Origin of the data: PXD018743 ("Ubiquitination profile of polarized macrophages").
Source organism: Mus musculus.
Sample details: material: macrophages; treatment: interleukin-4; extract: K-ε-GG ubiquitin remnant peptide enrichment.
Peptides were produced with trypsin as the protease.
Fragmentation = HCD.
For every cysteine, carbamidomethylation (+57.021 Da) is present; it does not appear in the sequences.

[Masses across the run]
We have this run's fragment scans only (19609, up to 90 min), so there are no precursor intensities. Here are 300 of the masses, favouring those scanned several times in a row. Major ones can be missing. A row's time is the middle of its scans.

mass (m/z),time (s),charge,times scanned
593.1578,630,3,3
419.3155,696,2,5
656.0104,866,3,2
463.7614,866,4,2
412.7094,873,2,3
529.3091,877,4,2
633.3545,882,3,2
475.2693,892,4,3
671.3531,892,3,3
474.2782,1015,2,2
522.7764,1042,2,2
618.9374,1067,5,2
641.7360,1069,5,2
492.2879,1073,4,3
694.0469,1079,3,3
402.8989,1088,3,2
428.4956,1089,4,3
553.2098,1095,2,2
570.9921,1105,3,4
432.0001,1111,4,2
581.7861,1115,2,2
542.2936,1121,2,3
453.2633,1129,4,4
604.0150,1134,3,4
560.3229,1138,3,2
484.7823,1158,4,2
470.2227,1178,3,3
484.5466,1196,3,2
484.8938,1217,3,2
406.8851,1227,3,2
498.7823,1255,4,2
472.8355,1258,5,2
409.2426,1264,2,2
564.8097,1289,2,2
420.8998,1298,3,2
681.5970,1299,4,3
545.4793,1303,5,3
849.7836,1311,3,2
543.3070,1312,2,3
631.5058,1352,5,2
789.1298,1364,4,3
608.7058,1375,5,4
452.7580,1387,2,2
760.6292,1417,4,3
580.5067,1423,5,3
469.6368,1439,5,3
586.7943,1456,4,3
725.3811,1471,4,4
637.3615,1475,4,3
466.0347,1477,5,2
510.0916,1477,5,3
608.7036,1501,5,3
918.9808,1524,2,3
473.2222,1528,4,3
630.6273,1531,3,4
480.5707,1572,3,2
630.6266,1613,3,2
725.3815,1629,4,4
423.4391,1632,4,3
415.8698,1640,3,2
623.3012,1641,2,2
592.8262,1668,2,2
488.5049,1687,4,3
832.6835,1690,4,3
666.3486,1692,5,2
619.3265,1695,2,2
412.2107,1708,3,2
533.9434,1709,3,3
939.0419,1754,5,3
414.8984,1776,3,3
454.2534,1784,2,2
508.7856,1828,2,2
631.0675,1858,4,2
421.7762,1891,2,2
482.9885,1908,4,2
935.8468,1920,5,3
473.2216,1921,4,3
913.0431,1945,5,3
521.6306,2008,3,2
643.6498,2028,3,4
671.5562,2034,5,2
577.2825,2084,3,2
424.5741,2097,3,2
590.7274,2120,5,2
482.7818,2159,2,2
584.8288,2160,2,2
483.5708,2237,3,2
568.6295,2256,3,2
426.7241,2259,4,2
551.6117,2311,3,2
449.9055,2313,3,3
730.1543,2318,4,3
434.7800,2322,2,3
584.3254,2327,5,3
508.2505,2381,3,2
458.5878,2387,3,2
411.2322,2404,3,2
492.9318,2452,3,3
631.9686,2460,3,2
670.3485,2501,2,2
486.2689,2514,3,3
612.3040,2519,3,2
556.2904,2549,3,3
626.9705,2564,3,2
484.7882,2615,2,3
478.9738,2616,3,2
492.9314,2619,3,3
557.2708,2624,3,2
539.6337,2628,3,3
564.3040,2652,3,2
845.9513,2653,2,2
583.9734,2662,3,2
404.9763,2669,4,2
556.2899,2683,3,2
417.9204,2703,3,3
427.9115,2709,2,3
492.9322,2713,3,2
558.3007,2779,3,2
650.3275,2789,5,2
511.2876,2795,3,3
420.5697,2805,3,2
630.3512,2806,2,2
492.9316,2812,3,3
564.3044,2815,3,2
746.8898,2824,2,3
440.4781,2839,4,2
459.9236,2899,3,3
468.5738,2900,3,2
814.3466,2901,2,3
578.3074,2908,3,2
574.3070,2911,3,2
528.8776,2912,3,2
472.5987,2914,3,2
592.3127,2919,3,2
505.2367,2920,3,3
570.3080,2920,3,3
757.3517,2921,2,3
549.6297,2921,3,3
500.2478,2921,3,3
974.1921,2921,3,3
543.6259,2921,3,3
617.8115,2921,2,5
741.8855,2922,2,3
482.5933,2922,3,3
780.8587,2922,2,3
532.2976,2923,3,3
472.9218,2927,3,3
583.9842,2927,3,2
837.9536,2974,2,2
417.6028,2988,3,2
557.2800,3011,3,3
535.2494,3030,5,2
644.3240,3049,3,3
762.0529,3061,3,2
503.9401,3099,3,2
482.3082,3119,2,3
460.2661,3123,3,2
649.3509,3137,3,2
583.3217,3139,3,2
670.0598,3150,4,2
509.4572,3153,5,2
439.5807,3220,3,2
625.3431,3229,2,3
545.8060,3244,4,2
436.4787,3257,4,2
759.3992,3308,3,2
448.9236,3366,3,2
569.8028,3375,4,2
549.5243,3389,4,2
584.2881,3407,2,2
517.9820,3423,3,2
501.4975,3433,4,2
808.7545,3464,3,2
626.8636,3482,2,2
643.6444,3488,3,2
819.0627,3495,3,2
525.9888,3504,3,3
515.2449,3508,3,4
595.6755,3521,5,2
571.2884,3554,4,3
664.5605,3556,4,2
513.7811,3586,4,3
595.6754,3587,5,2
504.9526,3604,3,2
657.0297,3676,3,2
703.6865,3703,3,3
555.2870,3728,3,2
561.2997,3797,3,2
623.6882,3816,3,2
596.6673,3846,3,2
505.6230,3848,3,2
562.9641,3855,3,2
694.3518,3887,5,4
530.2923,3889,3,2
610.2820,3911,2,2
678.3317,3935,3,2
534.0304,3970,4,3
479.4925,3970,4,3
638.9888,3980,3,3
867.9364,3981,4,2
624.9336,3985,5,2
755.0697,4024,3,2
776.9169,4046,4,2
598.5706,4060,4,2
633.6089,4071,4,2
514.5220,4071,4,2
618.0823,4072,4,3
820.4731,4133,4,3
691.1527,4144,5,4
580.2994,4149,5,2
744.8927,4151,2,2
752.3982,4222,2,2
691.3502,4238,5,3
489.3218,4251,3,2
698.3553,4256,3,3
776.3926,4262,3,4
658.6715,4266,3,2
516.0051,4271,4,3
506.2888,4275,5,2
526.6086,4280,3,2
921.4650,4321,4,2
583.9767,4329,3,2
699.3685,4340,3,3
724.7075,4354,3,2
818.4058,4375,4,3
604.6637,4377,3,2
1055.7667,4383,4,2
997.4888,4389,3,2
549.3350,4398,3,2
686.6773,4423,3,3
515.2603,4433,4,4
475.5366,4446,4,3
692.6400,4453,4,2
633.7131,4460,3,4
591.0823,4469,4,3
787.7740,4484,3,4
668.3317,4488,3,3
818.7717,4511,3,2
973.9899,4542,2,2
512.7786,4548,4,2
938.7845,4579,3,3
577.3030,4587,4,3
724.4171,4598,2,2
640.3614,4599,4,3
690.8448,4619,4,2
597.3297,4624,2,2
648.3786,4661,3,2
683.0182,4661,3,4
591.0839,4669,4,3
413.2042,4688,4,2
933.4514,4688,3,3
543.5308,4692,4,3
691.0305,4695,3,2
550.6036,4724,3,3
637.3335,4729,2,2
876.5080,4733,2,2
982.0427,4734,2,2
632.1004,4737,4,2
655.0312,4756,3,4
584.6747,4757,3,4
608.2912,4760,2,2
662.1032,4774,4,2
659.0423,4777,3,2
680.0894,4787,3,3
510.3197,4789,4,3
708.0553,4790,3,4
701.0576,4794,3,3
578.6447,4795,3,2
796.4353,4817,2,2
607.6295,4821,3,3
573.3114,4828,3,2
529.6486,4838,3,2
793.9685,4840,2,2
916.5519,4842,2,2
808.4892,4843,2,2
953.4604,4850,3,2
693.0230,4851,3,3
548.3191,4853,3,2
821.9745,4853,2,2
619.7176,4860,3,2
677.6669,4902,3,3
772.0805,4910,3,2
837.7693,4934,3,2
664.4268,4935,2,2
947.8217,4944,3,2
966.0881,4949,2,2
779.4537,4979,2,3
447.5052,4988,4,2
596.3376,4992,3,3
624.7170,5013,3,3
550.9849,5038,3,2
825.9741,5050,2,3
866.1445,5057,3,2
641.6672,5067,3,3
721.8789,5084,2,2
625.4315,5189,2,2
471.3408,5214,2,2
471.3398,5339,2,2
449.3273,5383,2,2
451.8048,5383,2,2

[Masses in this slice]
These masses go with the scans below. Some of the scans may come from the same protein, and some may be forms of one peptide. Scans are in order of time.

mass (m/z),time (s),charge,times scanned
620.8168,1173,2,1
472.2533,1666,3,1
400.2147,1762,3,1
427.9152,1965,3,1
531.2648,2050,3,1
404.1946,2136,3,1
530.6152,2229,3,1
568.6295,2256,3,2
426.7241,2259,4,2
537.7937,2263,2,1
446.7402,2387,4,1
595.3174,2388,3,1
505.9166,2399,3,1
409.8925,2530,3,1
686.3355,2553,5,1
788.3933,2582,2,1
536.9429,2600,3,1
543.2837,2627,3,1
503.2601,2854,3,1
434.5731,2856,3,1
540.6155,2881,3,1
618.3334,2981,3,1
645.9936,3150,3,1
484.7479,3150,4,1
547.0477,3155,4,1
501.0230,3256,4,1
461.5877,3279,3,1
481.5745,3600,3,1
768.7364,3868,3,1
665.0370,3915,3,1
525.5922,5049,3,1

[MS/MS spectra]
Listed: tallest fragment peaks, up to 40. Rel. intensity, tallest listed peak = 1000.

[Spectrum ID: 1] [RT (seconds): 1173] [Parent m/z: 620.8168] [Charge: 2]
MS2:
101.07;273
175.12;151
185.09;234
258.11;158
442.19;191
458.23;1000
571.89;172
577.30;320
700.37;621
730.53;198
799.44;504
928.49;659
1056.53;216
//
Call: SPQEVK(+114.04)PGER [confident, 99%]
From: Disintegrin and metalloproteinase domain-containing protein 17 (Adam17, Q9Z0F8)
Assigned peaks: 101.07 -> Q immonium, 175.12 -> y1, 185.09 -> b2, 258.11 -> internal QE, 442.19 -> b4, 458.23 -> y4, 577.30 -> y9(2+), 700.37 -> y5, 799.44 -> y6, 928.49 -> y7, 1056.53 -> y8

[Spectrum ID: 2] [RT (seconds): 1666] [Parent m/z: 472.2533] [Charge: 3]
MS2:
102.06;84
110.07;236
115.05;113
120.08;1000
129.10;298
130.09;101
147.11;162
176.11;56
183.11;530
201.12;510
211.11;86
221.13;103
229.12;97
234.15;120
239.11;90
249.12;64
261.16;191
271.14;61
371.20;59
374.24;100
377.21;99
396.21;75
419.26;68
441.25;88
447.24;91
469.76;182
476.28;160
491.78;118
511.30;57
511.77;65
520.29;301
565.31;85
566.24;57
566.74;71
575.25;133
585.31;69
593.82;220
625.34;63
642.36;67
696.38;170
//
Call: EVFTK(+114.04)ANHLNK [confident, 99%]
From: Protein-glutamine gamma-glutamyltransferase 2 (Tgm2, P21981)
Assigned peaks: 102.06 -> a1, 110.07 -> H immonium, 120.08 -> F immonium, 129.10 -> y1-H2O, 130.09 -> y1-NH3, 147.11 -> y1, 201.12 -> a2, 211.11 -> b2-H2O, 221.13 -> internal FT-CO, 229.12 -> b2, 249.12 -> internal FT, 261.16 -> y2, 374.24 -> y3, 396.21 -> y9(3+), 469.76 -> y7(2+), 511.30 -> y4, 511.77 -> y8-NH3(2+), 520.29 -> y8(2+), 585.31 -> y9-NH3(2+), 593.82 -> y9(2+), 625.34 -> y5, 696.38 -> y6

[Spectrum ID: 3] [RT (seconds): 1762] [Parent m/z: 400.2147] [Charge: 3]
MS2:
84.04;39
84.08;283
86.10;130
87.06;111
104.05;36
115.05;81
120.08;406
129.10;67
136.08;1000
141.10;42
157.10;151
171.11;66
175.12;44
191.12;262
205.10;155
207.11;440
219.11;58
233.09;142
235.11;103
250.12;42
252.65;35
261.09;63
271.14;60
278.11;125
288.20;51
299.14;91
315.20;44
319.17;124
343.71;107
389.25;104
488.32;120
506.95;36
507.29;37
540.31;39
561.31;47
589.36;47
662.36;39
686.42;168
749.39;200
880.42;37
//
Call: AYYNPTVK(+114.04)K via the M+1 peak [leaning, 80%]
From: Disintegrin and metalloproteinase domain-containing protein 17 (Adam17, Q9Z0F8), if the peptide is right
Assigned peaks: 84.08 -> K-NH3 immonium, 87.06 -> N immonium, 129.10 -> y1-H2O, 136.08 -> Y immonium, 207.11 -> a2, 235.11 -> b2, 343.71 -> y5(2+), 389.25 -> y2, 488.32 -> y3, 540.31 -> internal PTVK(+114.04), 589.36 -> y4, 686.42 -> y5

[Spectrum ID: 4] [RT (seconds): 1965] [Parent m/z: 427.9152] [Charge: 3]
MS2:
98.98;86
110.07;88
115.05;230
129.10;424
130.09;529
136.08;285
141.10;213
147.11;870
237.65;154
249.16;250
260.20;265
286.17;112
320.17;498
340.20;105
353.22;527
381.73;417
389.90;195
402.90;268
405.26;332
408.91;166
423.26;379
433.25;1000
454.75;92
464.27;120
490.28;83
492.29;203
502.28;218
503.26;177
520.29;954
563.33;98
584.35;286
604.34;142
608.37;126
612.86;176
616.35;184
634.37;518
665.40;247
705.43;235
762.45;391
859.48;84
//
Call: RYLSPK(+114.04)YIK [confident, 99%]
From: Eukaryotic initiation factor 4A-I (Eif4a1, P60843)
Assigned peaks: 129.10 -> y1-H2O, 130.09 -> y1-NH3, 136.08 -> Y immonium, 147.11 -> y1, 260.20 -> y2, 320.17 -> b2, 340.20 -> internal PK(+114.04), 381.73 -> y5(2+), 405.26 -> a3, 423.26 -> y3, 433.25 -> b3, 492.29 -> a4, 502.28 -> b4-H2O, 503.26 -> b4-NH3, 520.29 -> b4, 616.35 -> internal PK(+114.04)YI, 665.40 -> y4, 762.45 -> y5, 859.48 -> b6

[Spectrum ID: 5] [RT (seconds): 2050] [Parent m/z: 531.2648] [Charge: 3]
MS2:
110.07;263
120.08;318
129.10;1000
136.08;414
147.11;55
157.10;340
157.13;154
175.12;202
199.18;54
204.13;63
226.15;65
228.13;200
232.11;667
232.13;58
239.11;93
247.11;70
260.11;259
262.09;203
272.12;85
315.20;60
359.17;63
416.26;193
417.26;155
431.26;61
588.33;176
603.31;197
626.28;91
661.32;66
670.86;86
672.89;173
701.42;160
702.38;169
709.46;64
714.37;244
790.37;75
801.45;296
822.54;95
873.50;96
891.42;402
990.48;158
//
Call: GVAINM(+15.99)VTEEDK(+114.04)R [confident, 99%]
From: Eukaryotic initiation factor 4A-I (Eif4a1, P60843)
Assigned peaks: 129.10 -> a2, 157.10 -> b2, 175.12 -> y1, 228.13 -> b3, 417.26 -> y2, 626.28 -> y9(2+), 661.32 -> y4, 790.37 -> y5, 891.42 -> y6, 990.48 -> y7

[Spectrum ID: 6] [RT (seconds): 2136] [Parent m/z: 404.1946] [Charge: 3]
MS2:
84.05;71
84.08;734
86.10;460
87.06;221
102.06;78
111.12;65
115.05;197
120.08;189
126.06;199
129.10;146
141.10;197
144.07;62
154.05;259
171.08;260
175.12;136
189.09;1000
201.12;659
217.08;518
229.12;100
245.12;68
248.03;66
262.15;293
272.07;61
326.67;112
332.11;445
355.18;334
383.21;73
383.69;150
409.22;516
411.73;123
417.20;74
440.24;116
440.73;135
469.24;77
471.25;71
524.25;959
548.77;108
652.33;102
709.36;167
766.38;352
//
Call: SEDIK(+114.04)DFSR [confident, 99%]
From: Disintegrin and metalloproteinase domain-containing protein 17 (Adam17, Q9Z0F8)
Assigned peaks: 84.05 -> E-H2O immonium, 86.10 -> L/I immonium, 102.06 -> E immonium, 120.08 -> F immonium, 175.12 -> y1, 189.09 -> a2, 201.12 -> internal DI-CO, 217.08 -> b2, 229.12 -> internal DI, 245.12 -> y2-NH3, 262.15 -> y2, 332.11 -> b3, 383.69 -> y5(2+), 409.22 -> y3, 440.24 -> y6(2+), 471.25 -> internal DIK(+114.04), 524.25 -> y4, 766.38 -> y5

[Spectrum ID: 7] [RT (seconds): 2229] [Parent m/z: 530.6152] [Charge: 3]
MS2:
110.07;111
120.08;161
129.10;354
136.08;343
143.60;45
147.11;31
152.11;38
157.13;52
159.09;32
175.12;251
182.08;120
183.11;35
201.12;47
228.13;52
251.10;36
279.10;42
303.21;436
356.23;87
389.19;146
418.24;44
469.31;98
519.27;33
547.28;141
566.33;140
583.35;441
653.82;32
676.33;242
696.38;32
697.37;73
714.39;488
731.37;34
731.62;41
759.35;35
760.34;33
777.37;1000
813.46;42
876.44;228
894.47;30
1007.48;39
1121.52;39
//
Call: KGVAINMVTEEDKR [confident, 99%]
From: Eukaryotic initiation factor 4A-I (Eif4a1, P60843)
Assigned peaks: 143.60 -> y2-NH3(2+), 152.11 -> y2(2+), 175.12 -> y1, 183.11 -> internal VT-H2O, 201.12 -> internal VT, 228.13 -> internal IN, 303.21 -> y2, 356.23 -> b4, 389.19 -> y6(2+), 418.24 -> y3, 469.31 -> b5, 547.28 -> y4, 566.33 -> b6-NH3, 583.35 -> b6, 676.33 -> y5, 696.38 -> b7-H2O, 697.37 -> b7-NH3, 714.39 -> b7, 731.37 -> y13(2+), 759.35 -> y6-H2O, 760.34 -> y6-NH3, 777.37 -> y6, 813.46 -> b8, 876.44 -> y7, 1007.48 -> y8, 1121.52 -> y9

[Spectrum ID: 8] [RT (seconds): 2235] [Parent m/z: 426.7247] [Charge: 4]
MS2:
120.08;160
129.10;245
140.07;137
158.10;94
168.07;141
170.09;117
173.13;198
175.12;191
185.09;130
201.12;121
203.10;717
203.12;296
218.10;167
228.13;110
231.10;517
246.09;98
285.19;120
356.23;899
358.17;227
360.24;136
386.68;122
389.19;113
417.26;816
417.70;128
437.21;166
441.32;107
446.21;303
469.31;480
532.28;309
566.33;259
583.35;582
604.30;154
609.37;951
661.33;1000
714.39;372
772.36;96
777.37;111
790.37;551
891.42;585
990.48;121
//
Against scan 7, this peptide measures about 114.05 Da heavier. Recurring here: that scan's b4, b5, b6, b7 and y1. Shifted by that mass: scan 7's y2 to 417.26, y3 to 532.28, y4 to 661.33, y5 to 790.37, y6 to 891.42.
Call: KGVAINMVTEEDK(+114.04)R [confident, 99%]
From: Eukaryotic initiation factor 4A-I (Eif4a1, P60843)
Assigned peaks: 173.13 -> internal VT-CO, 175.12 -> y1, 201.12 -> internal VT, 203.10 -> internal TE-CO, 218.10 -> internal NM-CO, 228.13 -> internal IN, 231.10 -> internal TE, 246.09 -> internal NM, 285.19 -> b3, 356.23 -> b4, 358.17 -> internal DK(+114.04), 386.68 -> y5-H2O(2+), 417.26 -> y2, 437.21 -> y6-H2O(2+), 441.32 -> a5, 446.21 -> y6(2+), 469.31 -> b5, 532.28 -> y3, 566.33 -> b6-NH3, 583.35 -> b6, 661.33 -> y4, 714.39 -> b7, 772.36 -> y5-H2O, 790.37 -> y5, 891.42 -> y6, 990.48 -> y7

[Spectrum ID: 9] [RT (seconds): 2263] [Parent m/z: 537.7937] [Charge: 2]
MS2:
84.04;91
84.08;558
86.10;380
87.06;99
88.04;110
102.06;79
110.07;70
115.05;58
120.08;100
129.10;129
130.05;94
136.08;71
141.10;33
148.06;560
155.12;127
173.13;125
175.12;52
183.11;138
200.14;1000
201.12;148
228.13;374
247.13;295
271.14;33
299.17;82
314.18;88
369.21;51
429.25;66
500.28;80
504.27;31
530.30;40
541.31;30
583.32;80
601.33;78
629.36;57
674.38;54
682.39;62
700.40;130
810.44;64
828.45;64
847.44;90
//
Call: NLAK(+114.04)SVTVE [confident, 99%]
From: Glutamine--fructose-6-phosphate aminotransferase [isomerizing] 1 (Gfpt1, P47856) (or a close relative)
Assigned peaks: 84.04 -> E-H2O immonium, 86.10 -> L/I immonium, 87.06 -> a1, 102.06 -> E immonium, 130.05 -> y1-H2O, 148.06 -> y1, 173.13 -> internal VT-CO, 183.11 -> internal VT-H2O, 200.14 -> a2, 201.12 -> internal VT, 228.13 -> b2, 247.13 -> y2, 299.17 -> b3, 314.18 -> internal AK(+114.04), 429.25 -> internal K(+114.04)SV, 500.28 -> internal AK(+114.04)SV, 541.31 -> b4, 810.44 -> b7-H2O, 828.45 -> b7, 847.44 -> y7

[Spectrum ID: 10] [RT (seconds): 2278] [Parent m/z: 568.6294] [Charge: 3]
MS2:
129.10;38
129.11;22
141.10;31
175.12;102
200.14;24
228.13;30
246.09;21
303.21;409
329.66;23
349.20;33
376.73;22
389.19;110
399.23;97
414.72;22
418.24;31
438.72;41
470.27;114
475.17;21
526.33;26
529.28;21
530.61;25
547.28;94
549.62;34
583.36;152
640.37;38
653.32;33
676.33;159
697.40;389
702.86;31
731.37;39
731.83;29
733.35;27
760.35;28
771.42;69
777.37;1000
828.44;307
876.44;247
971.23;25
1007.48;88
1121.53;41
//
Relative to scan 7, this peptide measures about 114.04 Da heavier. Shared peaks include scan 7's y4, y5, y6, y6(2+), y7, y8, y9 and y13(2+). Shifted by that mass: scan 7's b4 to 470.27, b5 to 583.36, b6 to 697.40, b7 to 828.44.
Call: K(+114.04)GVAINMVTEEDKR [confident, 99%]
From: Eukaryotic initiation factor 4A-I (Eif4a1, P60843)
Assigned peaks: 129.11 -> R immonium, 175.12 -> y1, 200.14 -> internal IN-CO, 228.13 -> internal IN, 246.09 -> internal NM, 303.21 -> y2, 329.66 -> y5-H2O(2+), 349.20 -> b6(2+), 389.19 -> y6(2+), 399.23 -> b3, 414.72 -> b7(2+), 418.24 -> y3, 438.72 -> y7(2+), 470.27 -> b4, 547.28 -> y4, 583.36 -> b5, 653.32 -> y11(2+), 676.33 -> y5, 697.40 -> b6, 702.86 -> y12(2+), 731.37 -> y13(2+), 760.35 -> y6-NH3, 777.37 -> y6, 828.44 -> b7, 876.44 -> y7, 1007.48 -> y8, 1121.53 -> y9

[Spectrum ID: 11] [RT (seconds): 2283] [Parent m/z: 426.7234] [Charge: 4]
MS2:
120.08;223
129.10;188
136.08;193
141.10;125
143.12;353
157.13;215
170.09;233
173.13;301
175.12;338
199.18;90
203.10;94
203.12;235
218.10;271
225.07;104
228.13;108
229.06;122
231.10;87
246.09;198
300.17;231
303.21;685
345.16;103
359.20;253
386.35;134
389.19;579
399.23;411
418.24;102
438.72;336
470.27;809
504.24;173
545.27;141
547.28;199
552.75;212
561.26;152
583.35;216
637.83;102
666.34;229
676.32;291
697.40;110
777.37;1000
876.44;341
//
Same neutral mass as scan 10, in a different charge state and at about the same time. Shared peaks include scan 10's y2, y3, y4, y5, y6, y6(2+), y7 and y7(2+).
Call: K(+114.04)GVAINMVTEEDKR [confident, 99%]
From: Eukaryotic initiation factor 4A-I (Eif4a1, P60843)
Assigned peaks: 175.12 -> y1, 203.10 -> internal TE-CO, 218.10 -> internal NM-CO, 228.13 -> internal IN, 231.10 -> internal TE, 246.09 -> internal NM, 300.17 -> b2, 303.21 -> y2, 345.16 -> internal NMV, 389.19 -> y6(2+), 399.23 -> b3, 418.24 -> y3, 438.72 -> y7(2+), 470.27 -> b4, 504.24 -> y8(2+), 547.28 -> y4, 552.75 -> y9-NH3(2+), 561.26 -> y9(2+), 583.35 -> b5, 676.32 -> y5, 697.40 -> b6, 777.37 -> y6, 876.44 -> y7

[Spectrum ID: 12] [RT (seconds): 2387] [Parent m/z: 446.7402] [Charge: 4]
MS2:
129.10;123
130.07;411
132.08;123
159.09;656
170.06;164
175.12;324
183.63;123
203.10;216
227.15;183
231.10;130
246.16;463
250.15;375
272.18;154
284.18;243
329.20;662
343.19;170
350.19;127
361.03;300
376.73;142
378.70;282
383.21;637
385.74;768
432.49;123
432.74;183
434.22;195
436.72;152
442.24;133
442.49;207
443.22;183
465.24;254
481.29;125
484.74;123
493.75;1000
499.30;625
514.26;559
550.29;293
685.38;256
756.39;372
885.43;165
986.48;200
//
Call: RKVDWLTEK(+114.04)MHAR [confident, 99%]
From: Eukaryotic initiation factor 4A-I (Eif4a1, P60843) (or a close relative)
Assigned peaks: 159.09 -> W immonium, 175.12 -> y1, 183.63 -> b3-H2O(2+), 203.10 -> internal TE-CO, 231.10 -> internal TE, 246.16 -> y2, 250.15 -> b4(2+), 343.19 -> b5(2+), 378.70 -> y5(2+), 383.21 -> y3, 434.22 -> y6-H2O(2+), 442.24 -> prec-H2O(4+), 442.49 -> prec-NH3(4+), 443.22 -> y6(2+), 481.29 -> b4-H2O, 484.74 -> y7-H2O(2+), 493.75 -> y7(2+), 499.30 -> b4, 514.26 -> y4, 550.29 -> y8(2+), 685.38 -> b5, 756.39 -> y5, 885.43 -> y6, 986.48 -> y7

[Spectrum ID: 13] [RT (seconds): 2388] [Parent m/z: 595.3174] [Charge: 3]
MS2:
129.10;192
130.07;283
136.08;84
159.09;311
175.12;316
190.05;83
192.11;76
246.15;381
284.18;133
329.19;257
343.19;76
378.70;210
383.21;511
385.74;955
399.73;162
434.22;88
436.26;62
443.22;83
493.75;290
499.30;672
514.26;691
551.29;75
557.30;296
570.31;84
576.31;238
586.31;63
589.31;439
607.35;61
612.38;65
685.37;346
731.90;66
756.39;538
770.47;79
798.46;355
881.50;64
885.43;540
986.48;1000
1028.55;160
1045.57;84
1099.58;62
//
The same neutral mass as scan 12, at another charge and at about the same time. Recurring here: scan 12's y3, y4, y5, y5(2+), y6, y6(2+), y7 and y7(2+).
Call: RKVDWLTEK(+114.04)MHAR [confident, 99%]
From: Eukaryotic initiation factor 4A-I (Eif4a1, P60843) (or a close relative)
Assigned peaks: 159.09 -> W immonium, 175.12 -> y1, 192.11 -> y3(2+), 246.15 -> y2, 343.19 -> b5(2+), 378.70 -> y5(2+), 383.21 -> y3, 399.73 -> b6(2+), 434.22 -> y6-H2O(2+), 443.22 -> y6(2+), 493.75 -> y7(2+), 499.30 -> b4, 514.26 -> y4, 589.31 -> prec-H2O(3+), 685.37 -> b5, 756.39 -> y5, 770.47 -> a6, 798.46 -> b6, 881.50 -> b7-H2O, 885.43 -> y6, 986.48 -> y7, 1028.55 -> b8, 1099.58 -> y8

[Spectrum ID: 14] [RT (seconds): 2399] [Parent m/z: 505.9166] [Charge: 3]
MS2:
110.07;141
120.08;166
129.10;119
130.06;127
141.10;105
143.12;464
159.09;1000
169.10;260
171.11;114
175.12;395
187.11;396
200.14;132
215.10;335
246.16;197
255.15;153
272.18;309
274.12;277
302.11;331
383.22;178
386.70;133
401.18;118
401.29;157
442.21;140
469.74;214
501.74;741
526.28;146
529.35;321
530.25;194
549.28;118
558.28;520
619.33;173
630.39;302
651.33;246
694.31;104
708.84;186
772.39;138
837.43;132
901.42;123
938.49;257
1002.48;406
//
Against scan 13, the neutral mass is about 268.20 Da lighter. The peaks in common include scan 13's y1, y2 and y3.
Call: VDWLTEK(+114.04)M(+15.99)HAR [confident, 99%]
From: Eukaryotic initiation factor 4A-I (Eif4a1, P60843) (or a close relative)
Assigned peaks: 110.07 -> H immonium, 159.09 -> W immonium, 175.12 -> y1, 187.11 -> a2, 215.10 -> b2, 246.16 -> y2, 274.12 -> internal DW-CO, 302.11 -> internal DW, 383.22 -> y3, 386.70 -> y5(2+), 401.18 -> b3, 442.21 -> y6-H2O(2+), 469.74 -> y7-CH4SO(2+), 501.74 -> y7(2+), 526.28 -> y8-CH4SO(2+), 530.25 -> y4, 549.28 -> y8-H2O(2+), 558.28 -> y8(2+), 619.33 -> y9-CH4SO(2+), 651.33 -> y9(2+), 708.84 -> y10(2+), 772.39 -> y5, 901.42 -> y6, 938.49 -> y7-CH4SO, 1002.48 -> y7

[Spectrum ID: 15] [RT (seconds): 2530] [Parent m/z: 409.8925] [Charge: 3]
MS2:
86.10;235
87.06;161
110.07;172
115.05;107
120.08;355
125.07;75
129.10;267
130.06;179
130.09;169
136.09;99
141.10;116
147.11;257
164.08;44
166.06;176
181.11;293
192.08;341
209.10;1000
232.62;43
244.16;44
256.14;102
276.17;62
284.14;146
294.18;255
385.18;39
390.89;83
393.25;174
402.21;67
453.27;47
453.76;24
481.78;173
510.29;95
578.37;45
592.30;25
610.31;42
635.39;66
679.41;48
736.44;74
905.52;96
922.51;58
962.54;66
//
Call: AHPWTK(+114.04)VFK [confident, 99%]
From: Glycogen synthase kinase-3 alpha (Gsk3a, Q2NL51)
Assigned peaks: 110.07 -> H immonium, 120.08 -> F immonium, 129.10 -> y1-H2O, 130.09 -> y1-NH3, 147.11 -> y1, 181.11 -> a2, 209.10 -> b2, 256.14 -> internal PW-CO, 276.17 -> y2-H2O, 284.14 -> internal PW, 294.18 -> y2, 385.18 -> internal PWT, 393.25 -> y3, 510.29 -> y7(2+), 635.39 -> y4, 736.44 -> y5, 922.51 -> y6

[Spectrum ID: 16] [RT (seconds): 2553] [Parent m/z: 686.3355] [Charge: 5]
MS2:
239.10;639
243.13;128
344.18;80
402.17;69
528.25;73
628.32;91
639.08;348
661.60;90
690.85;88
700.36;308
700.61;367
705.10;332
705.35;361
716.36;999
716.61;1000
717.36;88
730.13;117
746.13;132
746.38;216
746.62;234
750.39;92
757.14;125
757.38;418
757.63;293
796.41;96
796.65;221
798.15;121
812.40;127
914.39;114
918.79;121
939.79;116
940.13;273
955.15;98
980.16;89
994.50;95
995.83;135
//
Call: no confident match

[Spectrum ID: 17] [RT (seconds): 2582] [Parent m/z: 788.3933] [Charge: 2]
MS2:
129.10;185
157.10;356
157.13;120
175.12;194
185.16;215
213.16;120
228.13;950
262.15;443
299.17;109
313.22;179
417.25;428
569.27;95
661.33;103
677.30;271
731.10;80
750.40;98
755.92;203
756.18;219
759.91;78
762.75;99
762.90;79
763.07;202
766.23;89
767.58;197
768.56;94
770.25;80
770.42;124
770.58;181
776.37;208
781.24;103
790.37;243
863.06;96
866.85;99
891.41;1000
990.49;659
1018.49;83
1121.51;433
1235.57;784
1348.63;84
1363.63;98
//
Compared with scan 5, this peptide measures about 16.00 Da lighter. The peaks in common include that scan's b2, b3, y1, y2, y4, y5, y6 and y7.
Call: GVAINMVTEEDK(+114.04)R [confident, 99%]
From: Eukaryotic initiation factor 4A-I (Eif4a1, P60843)
Assigned peaks: 129.10 -> a2, 157.10 -> b2, 175.12 -> y1, 228.13 -> b3, 299.17 -> internal AIN, 417.25 -> y2, 569.27 -> b6-NH3, 661.33 -> y4, 790.37 -> y5, 891.41 -> y6, 990.49 -> y7, 1121.51 -> y8, 1235.57 -> y9

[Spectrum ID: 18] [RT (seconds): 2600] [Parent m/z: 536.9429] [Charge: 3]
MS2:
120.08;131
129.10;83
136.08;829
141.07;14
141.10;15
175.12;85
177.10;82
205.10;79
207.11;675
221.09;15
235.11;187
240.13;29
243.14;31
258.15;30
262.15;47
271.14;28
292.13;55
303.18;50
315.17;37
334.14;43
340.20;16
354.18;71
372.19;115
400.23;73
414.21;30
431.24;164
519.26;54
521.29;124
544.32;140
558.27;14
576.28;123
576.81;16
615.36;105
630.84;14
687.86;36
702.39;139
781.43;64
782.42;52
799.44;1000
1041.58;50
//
Call: AYGFEK(+114.04)PSAIQQR [confident, 99%]
From: Eukaryotic initiation factor 4A-I (Eif4a1, P60843) (or a close relative)
Assigned peaks: 120.08 -> F immonium, 136.08 -> Y immonium, 175.12 -> y1, 177.10 -> internal GF-CO, 205.10 -> internal GF, 207.11 -> a2, 221.09 -> internal YG, 235.11 -> b2, 292.13 -> b3, 303.18 -> y2, 334.14 -> internal GFE, 340.20 -> internal K(+114.04)P, 354.18 -> internal EK(+114.04)-H2O, 372.19 -> internal EK(+114.04), 400.23 -> y7(2+), 414.21 -> y3-NH3, 431.24 -> y3, 519.26 -> internal FEK(+114.04), 521.29 -> y8(2+), 544.32 -> y4, 576.28 -> internal GFEK(+114.04), 576.81 -> y9-H2O(2+), 615.36 -> y5, 687.86 -> y11(2+), 702.39 -> y6, 781.43 -> y7-H2O, 782.42 -> y7-NH3, 799.44 -> y7, 1041.58 -> y8

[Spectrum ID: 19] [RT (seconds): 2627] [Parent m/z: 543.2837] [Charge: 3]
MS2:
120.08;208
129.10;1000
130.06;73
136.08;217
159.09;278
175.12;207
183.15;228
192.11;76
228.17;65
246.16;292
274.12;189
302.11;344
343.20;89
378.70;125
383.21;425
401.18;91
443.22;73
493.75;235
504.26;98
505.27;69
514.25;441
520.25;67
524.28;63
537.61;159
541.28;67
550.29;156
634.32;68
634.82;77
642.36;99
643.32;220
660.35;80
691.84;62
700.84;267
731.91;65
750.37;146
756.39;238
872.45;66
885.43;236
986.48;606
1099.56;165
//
Against scan 13, this peptide measures about 156.10 Da lighter. The peaks in common include that scan's y4, y5, y5(2+), y6, y6(2+), y7, y7(2+) and y8. Moved by the same mass: that scan's b4 to 343.20 (b3 here), b6 to 642.36 (b5 here), b8 to 872.45 (b7 here).
Call: KVDWLTEK(+114.04)MHAR [confident, 99%]
From: Eukaryotic initiation factor 4A-I (Eif4a1, P60843) (or a close relative)
Assigned peaks: 159.09 -> W immonium, 175.12 -> y1, 192.11 -> y3(2+), 228.17 -> b2, 246.16 -> y2, 274.12 -> internal DW-CO, 302.11 -> internal DW, 343.20 -> b3, 378.70 -> y5(2+), 383.21 -> y3, 401.18 -> internal VDW, 443.22 -> y6(2+), 493.75 -> y7(2+), 514.25 -> y4, 537.61 -> prec-NH3(3+), 541.28 -> y8-H2O(2+), 550.29 -> y8(2+), 634.32 -> y9-H2O(2+), 634.82 -> y9-NH3(2+), 642.36 -> b5, 643.32 -> y9(2+), 700.84 -> y10(2+), 750.37 -> y11(2+), 756.39 -> y5, 872.45 -> b7, 885.43 -> y6, 986.48 -> y7, 1099.56 -> y8

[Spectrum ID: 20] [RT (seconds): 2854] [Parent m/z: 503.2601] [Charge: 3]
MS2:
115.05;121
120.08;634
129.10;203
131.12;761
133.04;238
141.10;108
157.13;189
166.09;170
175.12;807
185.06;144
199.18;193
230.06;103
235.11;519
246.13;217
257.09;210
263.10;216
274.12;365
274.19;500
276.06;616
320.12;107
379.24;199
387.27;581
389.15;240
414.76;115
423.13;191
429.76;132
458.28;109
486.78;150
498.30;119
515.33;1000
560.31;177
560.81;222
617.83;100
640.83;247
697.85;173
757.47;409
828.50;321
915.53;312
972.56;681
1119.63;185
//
Call: LCDFGSAK(+114.04)QLVR [confident, 99%]
From: Glycogen synthase kinase-3 alpha (Gsk3a, Q2NL51) (or a close relative)
Assigned peaks: 120.08 -> F immonium, 133.04 -> C(cam) immonium, 175.12 -> y1, 235.11 -> internal DF-CO, 246.13 -> a2, 263.10 -> internal DF, 274.12 -> b2, 274.19 -> y2, 276.06 -> internal CD, 320.12 -> internal DFG, 379.24 -> y5(2+), 387.27 -> y3, 389.15 -> b3, 414.76 -> y6(2+), 423.13 -> internal CDF, 486.78 -> y8(2+), 498.30 -> y4-NH3, 515.33 -> y4, 560.31 -> y9(2+), 560.81 -> y9(2+)+i, 617.83 -> y10(2+), 697.85 -> y11(2+), 757.47 -> y5, 828.50 -> y6, 915.53 -> y7, 972.56 -> y8, 1119.63 -> y9

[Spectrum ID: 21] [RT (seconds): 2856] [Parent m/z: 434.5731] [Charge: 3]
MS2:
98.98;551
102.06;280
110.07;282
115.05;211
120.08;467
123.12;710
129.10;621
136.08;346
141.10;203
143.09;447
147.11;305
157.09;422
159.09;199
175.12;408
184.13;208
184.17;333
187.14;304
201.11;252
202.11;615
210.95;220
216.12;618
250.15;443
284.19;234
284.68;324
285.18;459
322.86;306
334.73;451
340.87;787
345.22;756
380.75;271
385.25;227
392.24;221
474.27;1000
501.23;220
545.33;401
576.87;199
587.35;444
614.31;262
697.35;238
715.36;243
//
Call: K(+114.04)EELTLEGIR [confident, 99%]
From: Eukaryotic initiation factor 4A-I (Eif4a1, P60843)
Assigned peaks: 102.06 -> E immonium, 175.12 -> y1, 345.22 -> y3, 474.27 -> y4, 501.23 -> b3, 587.35 -> y5, 614.31 -> b4, 697.35 -> b5-H2O, 715.36 -> b5

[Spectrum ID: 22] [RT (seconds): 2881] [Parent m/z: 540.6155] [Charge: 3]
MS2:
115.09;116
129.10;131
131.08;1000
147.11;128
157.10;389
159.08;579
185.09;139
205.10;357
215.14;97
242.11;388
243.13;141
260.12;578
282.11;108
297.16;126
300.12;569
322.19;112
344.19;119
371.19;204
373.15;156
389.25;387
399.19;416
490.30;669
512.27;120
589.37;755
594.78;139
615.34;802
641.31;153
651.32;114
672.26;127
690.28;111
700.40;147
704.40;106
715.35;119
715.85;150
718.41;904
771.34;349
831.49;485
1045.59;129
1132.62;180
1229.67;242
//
Call: SATMPSDVLEVTK(+114.04)K [confident, 99%]
From: Eukaryotic initiation factor 4A-I (Eif4a1, P60843)
Assigned peaks: 129.10 -> y1-H2O, 131.08 -> a2, 147.11 -> y1, 157.10 -> internal PS-CO, 159.08 -> b2, 185.09 -> internal PS, 215.14 -> internal LE-CO, 242.11 -> b3-H2O, 243.13 -> internal LE, 260.12 -> b3, 282.11 -> internal PSD-H2O, 300.12 -> internal PSD, 344.19 -> internal TK(+114.04), 373.15 -> b4-H2O, 389.25 -> y2, 399.19 -> internal PSDV, 490.30 -> y3, 512.27 -> internal PSDVL, 589.37 -> y4, 615.34 -> y10(2+), 641.31 -> internal PSDVLE, 672.26 -> b7-H2O, 690.28 -> b7, 700.40 -> y5-H2O, 718.41 -> y5, 771.34 -> b8-H2O, 831.49 -> y6, 1045.59 -> y8, 1132.62 -> y9, 1229.67 -> y10

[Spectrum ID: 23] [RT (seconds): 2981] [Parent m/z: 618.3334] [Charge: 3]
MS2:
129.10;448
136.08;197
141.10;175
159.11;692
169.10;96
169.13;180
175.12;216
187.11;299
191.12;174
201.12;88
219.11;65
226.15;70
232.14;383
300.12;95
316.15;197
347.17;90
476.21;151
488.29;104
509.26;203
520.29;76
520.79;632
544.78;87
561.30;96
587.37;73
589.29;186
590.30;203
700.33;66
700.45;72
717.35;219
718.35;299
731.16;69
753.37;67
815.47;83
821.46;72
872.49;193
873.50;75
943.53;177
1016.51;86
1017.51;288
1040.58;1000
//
Call: SVEVSDPVPAGDLVK(+114.04)AR [fairly confident, 90%]
From: Protein-glutamine gamma-glutamyltransferase 2 (Tgm2, P21981)
Assigned peaks: 159.11 -> a2, 169.10 -> b2-H2O, 175.12 -> y1, 187.11 -> b2, 300.12 -> internal SDP, 316.15 -> b3, 488.29 -> y3, 520.79 -> y9(2+), 587.37 -> y4, 700.45 -> y5, 815.47 -> y6, 872.49 -> y7, 943.53 -> y8, 1040.58 -> y9

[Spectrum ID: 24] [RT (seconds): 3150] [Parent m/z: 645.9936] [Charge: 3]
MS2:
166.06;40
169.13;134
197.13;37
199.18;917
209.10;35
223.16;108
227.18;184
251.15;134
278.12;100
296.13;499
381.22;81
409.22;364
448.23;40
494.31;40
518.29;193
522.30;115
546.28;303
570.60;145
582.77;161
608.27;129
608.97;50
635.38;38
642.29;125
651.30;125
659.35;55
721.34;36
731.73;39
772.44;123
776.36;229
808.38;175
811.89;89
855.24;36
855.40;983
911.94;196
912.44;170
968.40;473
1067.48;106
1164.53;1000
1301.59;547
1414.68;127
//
Call: IISAHIHPVCSLCWSR [confident, 99%]
From: Retinoblastoma-binding protein 5 (Rbbp5, Q8BX09)
Assigned peaks: 169.13 -> internal PV-CO, 197.13 -> internal PV, 199.18 -> a2, 209.10 -> internal AH, 223.16 -> internal HI-CO, 227.18 -> b2, 251.15 -> internal HI, 278.12 -> internal SAH-H2O, 296.13 -> internal SAH, 409.22 -> internal ISAH, 448.23 -> y3, 494.31 -> a5, 522.30 -> b5, 570.60 -> y14(3+), 582.77 -> y9(2+), 635.38 -> b6, 642.29 -> y10-H2O(2+), 651.30 -> y10(2+), 721.34 -> y5, 772.44 -> b7, 776.36 -> y12(2+), 808.38 -> y6, 811.89 -> y13(2+), 855.40 -> y14(2+), 911.94 -> y15(2+), 968.40 -> y7, 1067.48 -> y8, 1164.53 -> y9, 1301.59 -> y10, 1414.68 -> y11

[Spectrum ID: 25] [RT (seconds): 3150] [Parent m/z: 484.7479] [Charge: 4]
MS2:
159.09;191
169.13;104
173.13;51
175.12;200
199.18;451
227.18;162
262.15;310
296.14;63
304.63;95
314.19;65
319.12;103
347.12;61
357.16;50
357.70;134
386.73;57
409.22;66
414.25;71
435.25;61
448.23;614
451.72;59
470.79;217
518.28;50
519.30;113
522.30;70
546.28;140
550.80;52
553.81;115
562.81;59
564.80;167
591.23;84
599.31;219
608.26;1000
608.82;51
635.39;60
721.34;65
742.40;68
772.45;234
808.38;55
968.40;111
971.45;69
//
The same neutral mass as scan 24, in a different charge state and at about the same time. The peaks in common include that scan's b2, b5, b6, b7, y3, y5, y6 and y7.
Call: IISAHIHPVCSLCWSR [confident, 99%]
From: Retinoblastoma-binding protein 5 (Rbbp5, Q8BX09)
Assigned peaks: 159.09 -> W immonium, 175.12 -> y1, 199.18 -> a2, 227.18 -> b2, 262.15 -> y2, 296.14 -> internal SAH, 304.63 -> y4(2+), 319.12 -> internal CW-CO, 347.12 -> internal CW, 357.16 -> internal PVC, 386.73 -> b7(2+), 409.22 -> internal ISAH, 435.25 -> b8(2+), 448.23 -> y3, 522.30 -> b5, 564.80 -> b10(2+), 591.23 -> y4-NH3, 599.31 -> b11-H2O(2+), 608.26 -> y4, 635.39 -> b6, 721.34 -> y5, 772.45 -> b7, 808.38 -> y6, 968.40 -> y7

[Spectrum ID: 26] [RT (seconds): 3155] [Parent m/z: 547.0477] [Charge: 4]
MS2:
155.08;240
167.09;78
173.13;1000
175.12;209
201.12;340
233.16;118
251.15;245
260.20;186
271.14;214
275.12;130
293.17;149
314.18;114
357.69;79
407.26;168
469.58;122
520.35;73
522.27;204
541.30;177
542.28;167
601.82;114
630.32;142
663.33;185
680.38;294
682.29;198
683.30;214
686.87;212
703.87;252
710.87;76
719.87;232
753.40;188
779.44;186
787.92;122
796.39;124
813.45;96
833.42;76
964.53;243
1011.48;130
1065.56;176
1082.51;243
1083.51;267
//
Call: GPLHHATVLGHTGQVCLFLK [confident, 99%]
From: Arf-GAP with coiled-coil, ANK repeat and PH domain-containing protein 2 (Acap2, Q6ZQK5)
Assigned peaks: 155.08 -> b2, 260.20 -> y2, 357.69 -> b7(2+), 407.26 -> y3, 469.58 -> b14(3+), 520.35 -> y4, 542.28 -> b5, 601.82 -> y10(2+), 630.32 -> y11(2+), 680.38 -> y5, 686.87 -> y12(2+), 703.87 -> b14(2+), 753.40 -> b15(2+), 779.44 -> y6, 833.42 -> b16(2+), 964.53 -> y8, 1065.56 -> y9

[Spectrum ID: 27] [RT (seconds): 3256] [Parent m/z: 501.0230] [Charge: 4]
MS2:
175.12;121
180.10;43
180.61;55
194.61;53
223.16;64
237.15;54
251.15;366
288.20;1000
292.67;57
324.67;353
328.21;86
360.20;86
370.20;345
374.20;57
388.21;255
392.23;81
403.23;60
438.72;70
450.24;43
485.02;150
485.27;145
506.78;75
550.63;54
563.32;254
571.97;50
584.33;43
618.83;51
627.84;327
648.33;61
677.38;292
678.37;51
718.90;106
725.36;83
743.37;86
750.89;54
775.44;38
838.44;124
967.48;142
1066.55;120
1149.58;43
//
Call: HLHLM(+15.99)VELLRPQDDIR [confident, 99%]
From: Protein phosphatase Slingshot homolog 3 (Ssh3, Q8K330)
Assigned peaks: 175.12 -> y1, 194.61 -> b3(2+), 223.16 -> a2, 251.15 -> b2, 288.20 -> y2, 324.67 -> b5(2+), 370.20 -> b3-H2O, 374.20 -> b6(2+), 388.21 -> b3, 403.23 -> y3, 438.72 -> b7(2+), 450.24 -> y7(2+), 485.02 -> prec-CH4SO(4+), 485.27 -> prec-CH4SO(4+)+i, 506.78 -> y8(2+), 563.32 -> y9(2+), 571.97 -> b14(3+), 584.33 -> b5-CH4SO, 618.83 -> y10-H2O(2+), 627.84 -> y10(2+), 648.33 -> b5, 677.38 -> y11(2+), 718.90 -> y12-CH4SO(2+), 725.36 -> y6-H2O, 743.37 -> y6, 750.89 -> y12(2+)

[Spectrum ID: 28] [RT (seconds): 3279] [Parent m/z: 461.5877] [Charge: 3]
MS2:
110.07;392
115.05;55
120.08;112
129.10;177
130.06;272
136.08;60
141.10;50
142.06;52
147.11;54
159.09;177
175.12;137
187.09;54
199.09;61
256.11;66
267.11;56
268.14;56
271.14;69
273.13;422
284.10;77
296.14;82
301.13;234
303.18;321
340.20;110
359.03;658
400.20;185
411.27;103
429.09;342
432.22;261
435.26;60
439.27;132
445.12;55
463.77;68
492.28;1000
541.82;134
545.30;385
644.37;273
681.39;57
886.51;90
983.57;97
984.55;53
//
Call: NWVPK(+114.04)VLEQR [confident, 99%]
From: Sorting nexin-24 (Snx24, Q9CRB0)
Assigned peaks: 159.09 -> W immonium, 175.12 -> y1, 273.13 -> a2, 284.10 -> b2-NH3, 301.13 -> b2, 303.18 -> y2, 340.20 -> internal PK(+114.04), 400.20 -> b3, 432.22 -> y3, 439.27 -> internal VPK(+114.04), 492.28 -> y7(2+), 541.82 -> y8(2+), 545.30 -> y4, 644.37 -> y5, 681.39 -> internal PK(+114.04)VLE, 886.51 -> y6, 983.57 -> y7

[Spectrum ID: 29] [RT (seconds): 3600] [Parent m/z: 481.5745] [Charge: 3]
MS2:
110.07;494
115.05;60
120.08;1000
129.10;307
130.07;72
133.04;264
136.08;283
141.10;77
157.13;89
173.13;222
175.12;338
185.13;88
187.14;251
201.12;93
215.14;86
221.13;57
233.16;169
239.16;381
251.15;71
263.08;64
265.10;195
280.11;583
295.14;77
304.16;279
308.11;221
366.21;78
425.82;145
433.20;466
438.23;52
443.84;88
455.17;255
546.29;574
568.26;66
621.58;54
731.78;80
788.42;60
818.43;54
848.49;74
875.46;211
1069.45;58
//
Call: CFFLSK(+114.04)IEER [confident, 99%]
From: DNA-dependent protein kinase catalytic subunit (Prkdc, P97313)
Assigned peaks: 120.08 -> F immonium, 133.04 -> a1, 173.13 -> internal LS-CO, 175.12 -> y1, 201.12 -> internal LS, 280.11 -> a2, 304.16 -> y2, 308.11 -> b2, 433.20 -> y3, 438.23 -> y6(2+), 455.17 -> b3, 546.29 -> y4, 568.26 -> b4, 788.42 -> y5, 875.46 -> y6

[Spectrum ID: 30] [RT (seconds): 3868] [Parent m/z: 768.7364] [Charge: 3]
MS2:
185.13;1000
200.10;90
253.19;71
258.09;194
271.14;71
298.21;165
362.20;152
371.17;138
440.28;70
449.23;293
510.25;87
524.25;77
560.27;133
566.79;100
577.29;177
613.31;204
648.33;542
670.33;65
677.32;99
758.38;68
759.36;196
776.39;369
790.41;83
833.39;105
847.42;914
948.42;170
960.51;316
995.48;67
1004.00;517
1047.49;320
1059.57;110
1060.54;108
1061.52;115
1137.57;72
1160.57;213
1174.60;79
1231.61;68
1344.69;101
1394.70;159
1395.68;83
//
Call: AILPCIK(+114.04)GYDVIAQAQSGTGK [tentative, 50%]; or AIIPCIK(+114.04)GYDVIAQAQSGTGK [tentative, 50%]
Mass alone cannot separate the I and L versions.
From: Eukaryotic initiation factor 4A-I (Eif4a1, P60843) (or a close relative)
Assigned peaks, assuming the first: 185.13 -> b2, 200.10 -> internal AQ, 258.09 -> internal PC, 271.14 -> internal AQA, 298.21 -> b3, 362.20 -> y4, 371.17 -> internal LPC, 449.23 -> y5, 560.27 -> y6-NH3, 577.29 -> y6, 613.31 -> internal PCIK(+114.04), 648.33 -> y7, 670.33 -> internal PCIK(+114.04)G, 758.38 -> y8-H2O, 759.36 -> y8-NH3, 776.39 -> y8, 833.39 -> internal PCIK(+114.04)GY, 847.42 -> y9, 960.51 -> y10, 995.48 -> y18-NH3(2+), 1004.00 -> y18(2+), 1059.57 -> y11, 1060.54 -> y19(2+), 1174.60 -> y12, 1344.69 -> b11, 1394.70 -> y14

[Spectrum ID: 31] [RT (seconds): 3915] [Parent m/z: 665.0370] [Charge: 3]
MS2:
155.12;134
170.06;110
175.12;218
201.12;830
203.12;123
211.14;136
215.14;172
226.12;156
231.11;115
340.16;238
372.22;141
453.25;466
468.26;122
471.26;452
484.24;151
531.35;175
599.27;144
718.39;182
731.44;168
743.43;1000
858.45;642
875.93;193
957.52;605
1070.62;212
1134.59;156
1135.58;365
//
Call: DIK(+114.04)PQNLLVDPDTAVLK [fairly confident, 90%]
From: Glycogen synthase kinase-3 alpha (Gsk3a, Q2NL51)
Assigned peaks: 201.12 -> a2, 226.12 -> internal PQ, 340.16 -> internal PQN, 372.22 -> y7(2+), 453.25 -> b3-H2O, 468.26 -> internal K(+114.04)PQ, 471.26 -> b3, 484.24 -> internal PDTAV, 531.35 -> y5, 743.43 -> y7, 858.45 -> y8, 957.52 -> y9, 1070.62 -> y10

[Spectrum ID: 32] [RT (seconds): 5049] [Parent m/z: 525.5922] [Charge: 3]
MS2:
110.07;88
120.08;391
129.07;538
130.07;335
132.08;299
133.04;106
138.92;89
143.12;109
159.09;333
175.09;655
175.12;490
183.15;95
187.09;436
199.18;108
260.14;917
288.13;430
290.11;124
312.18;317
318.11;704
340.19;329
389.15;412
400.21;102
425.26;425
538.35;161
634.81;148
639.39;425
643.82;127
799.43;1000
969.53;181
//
Call: unknown

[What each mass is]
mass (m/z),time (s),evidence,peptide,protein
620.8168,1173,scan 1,SPQEVK(+114.04)PGER,Adam17
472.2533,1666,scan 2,EVFTK(+114.04)ANHLNK,Tgm2
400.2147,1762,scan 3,AYYNPTVK(+114.04)K via the M+1 peak (uncertain),"Adam17, if the peptide is right"
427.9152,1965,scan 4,RYLSPK(+114.04)YIK,Eif4a1
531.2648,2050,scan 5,GVAINM(+15.99)VTEEDK(+114.04)R,Eif4a1
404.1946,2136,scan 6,SEDIK(+114.04)DFSR,Adam17
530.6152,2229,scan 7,KGVAINMVTEEDKR,Eif4a1
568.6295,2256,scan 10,K(+114.04)GVAINMVTEEDKR,Eif4a1
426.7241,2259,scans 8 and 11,K(+114.04)GVAINMVTEEDKR,Eif4a1
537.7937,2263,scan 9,NLAK(+114.04)SVTVE,Gfpt1 (or a close relative)
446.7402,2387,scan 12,RKVDWLTEK(+114.04)MHAR,Eif4a1 (or a close relative)
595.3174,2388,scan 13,RKVDWLTEK(+114.04)MHAR,Eif4a1 (or a close relative)
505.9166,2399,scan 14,VDWLTEK(+114.04)M(+15.99)HAR,Eif4a1 (or a close relative)
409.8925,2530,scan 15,AHPWTK(+114.04)VFK,Gsk3a
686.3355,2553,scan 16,unknown,-
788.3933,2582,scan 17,GVAINMVTEEDK(+114.04)R,Eif4a1
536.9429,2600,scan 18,AYGFEK(+114.04)PSAIQQR,Eif4a1 (or a close relative)
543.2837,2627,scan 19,KVDWLTEK(+114.04)MHAR,Eif4a1 (or a close relative)
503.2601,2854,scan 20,LCDFGSAK(+114.04)QLVR,Gsk3a (or a close relative)
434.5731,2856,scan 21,K(+114.04)EELTLEGIR,Eif4a1
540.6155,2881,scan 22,SATMPSDVLEVTK(+114.04)K,Eif4a1
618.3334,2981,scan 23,SVEVSDPVPAGDLVK(+114.04)AR,Tgm2
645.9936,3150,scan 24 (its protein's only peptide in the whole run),IISAHIHPVCSLCWSR,Rbbp5 (rests on one peptide)
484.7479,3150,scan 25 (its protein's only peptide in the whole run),IISAHIHPVCSLCWSR,Rbbp5 (rests on one peptide)
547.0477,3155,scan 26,GPLHHATVLGHTGQVCLFLK,Acap2
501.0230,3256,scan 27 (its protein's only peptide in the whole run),HLHLM(+15.99)VELLRPQDDIR,Ssh3 (rests on one peptide)
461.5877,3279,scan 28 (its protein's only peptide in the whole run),NWVPK(+114.04)VLEQR,Snx24 (rests on one peptide)
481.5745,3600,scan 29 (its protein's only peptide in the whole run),CFFLSK(+114.04)IEER,Prkdc (rests on one peptide)
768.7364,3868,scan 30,AILPCIK(+114.04)GYDVIAQAQSGTGK (I or L uncertain),Eif4a1 (or a close relative)
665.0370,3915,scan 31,DIK(+114.04)PQNLLVDPDTAVLK,Gsk3a
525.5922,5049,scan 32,unknown,-

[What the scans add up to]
- Scans 1 and 6: 2 peptides of Disintegrin and metalloproteinase domain-containing protein 17 (Adam17, Q9Z0F8). These scans cover residues 169-177 and 287-296 of its 827 residues. Scan 3 may belong here too.
- Scans 2 and 23: 2 peptides of Protein-glutamine gamma-glutamyltransferase 2 (Tgm2, P21981). These scans cover residues 454-464 and 634-650 of its 686 residues.
- Scans 4, 5, 7, 8, 10, 11, 12, 13, 14, 17, 18, 19, 21, 22 and 30: 10 peptides of Eukaryotic initiation factor 4A-I (Eif4a1, P60843). These scans cover residues 49-82, 169-177, 213-226, 238-247, 283-295 and 369-382 of its 406 residues. 5 of the peptides could also come from a close relative.
- Scans 15, 20 and 31: 3 peptides of Glycogen synthase kinase-3 alpha (Gsk3a, Q2NL51). These scans cover residues 244-272 and 361-369 of its 490 residues. 1 of the peptides could also come from a close relative.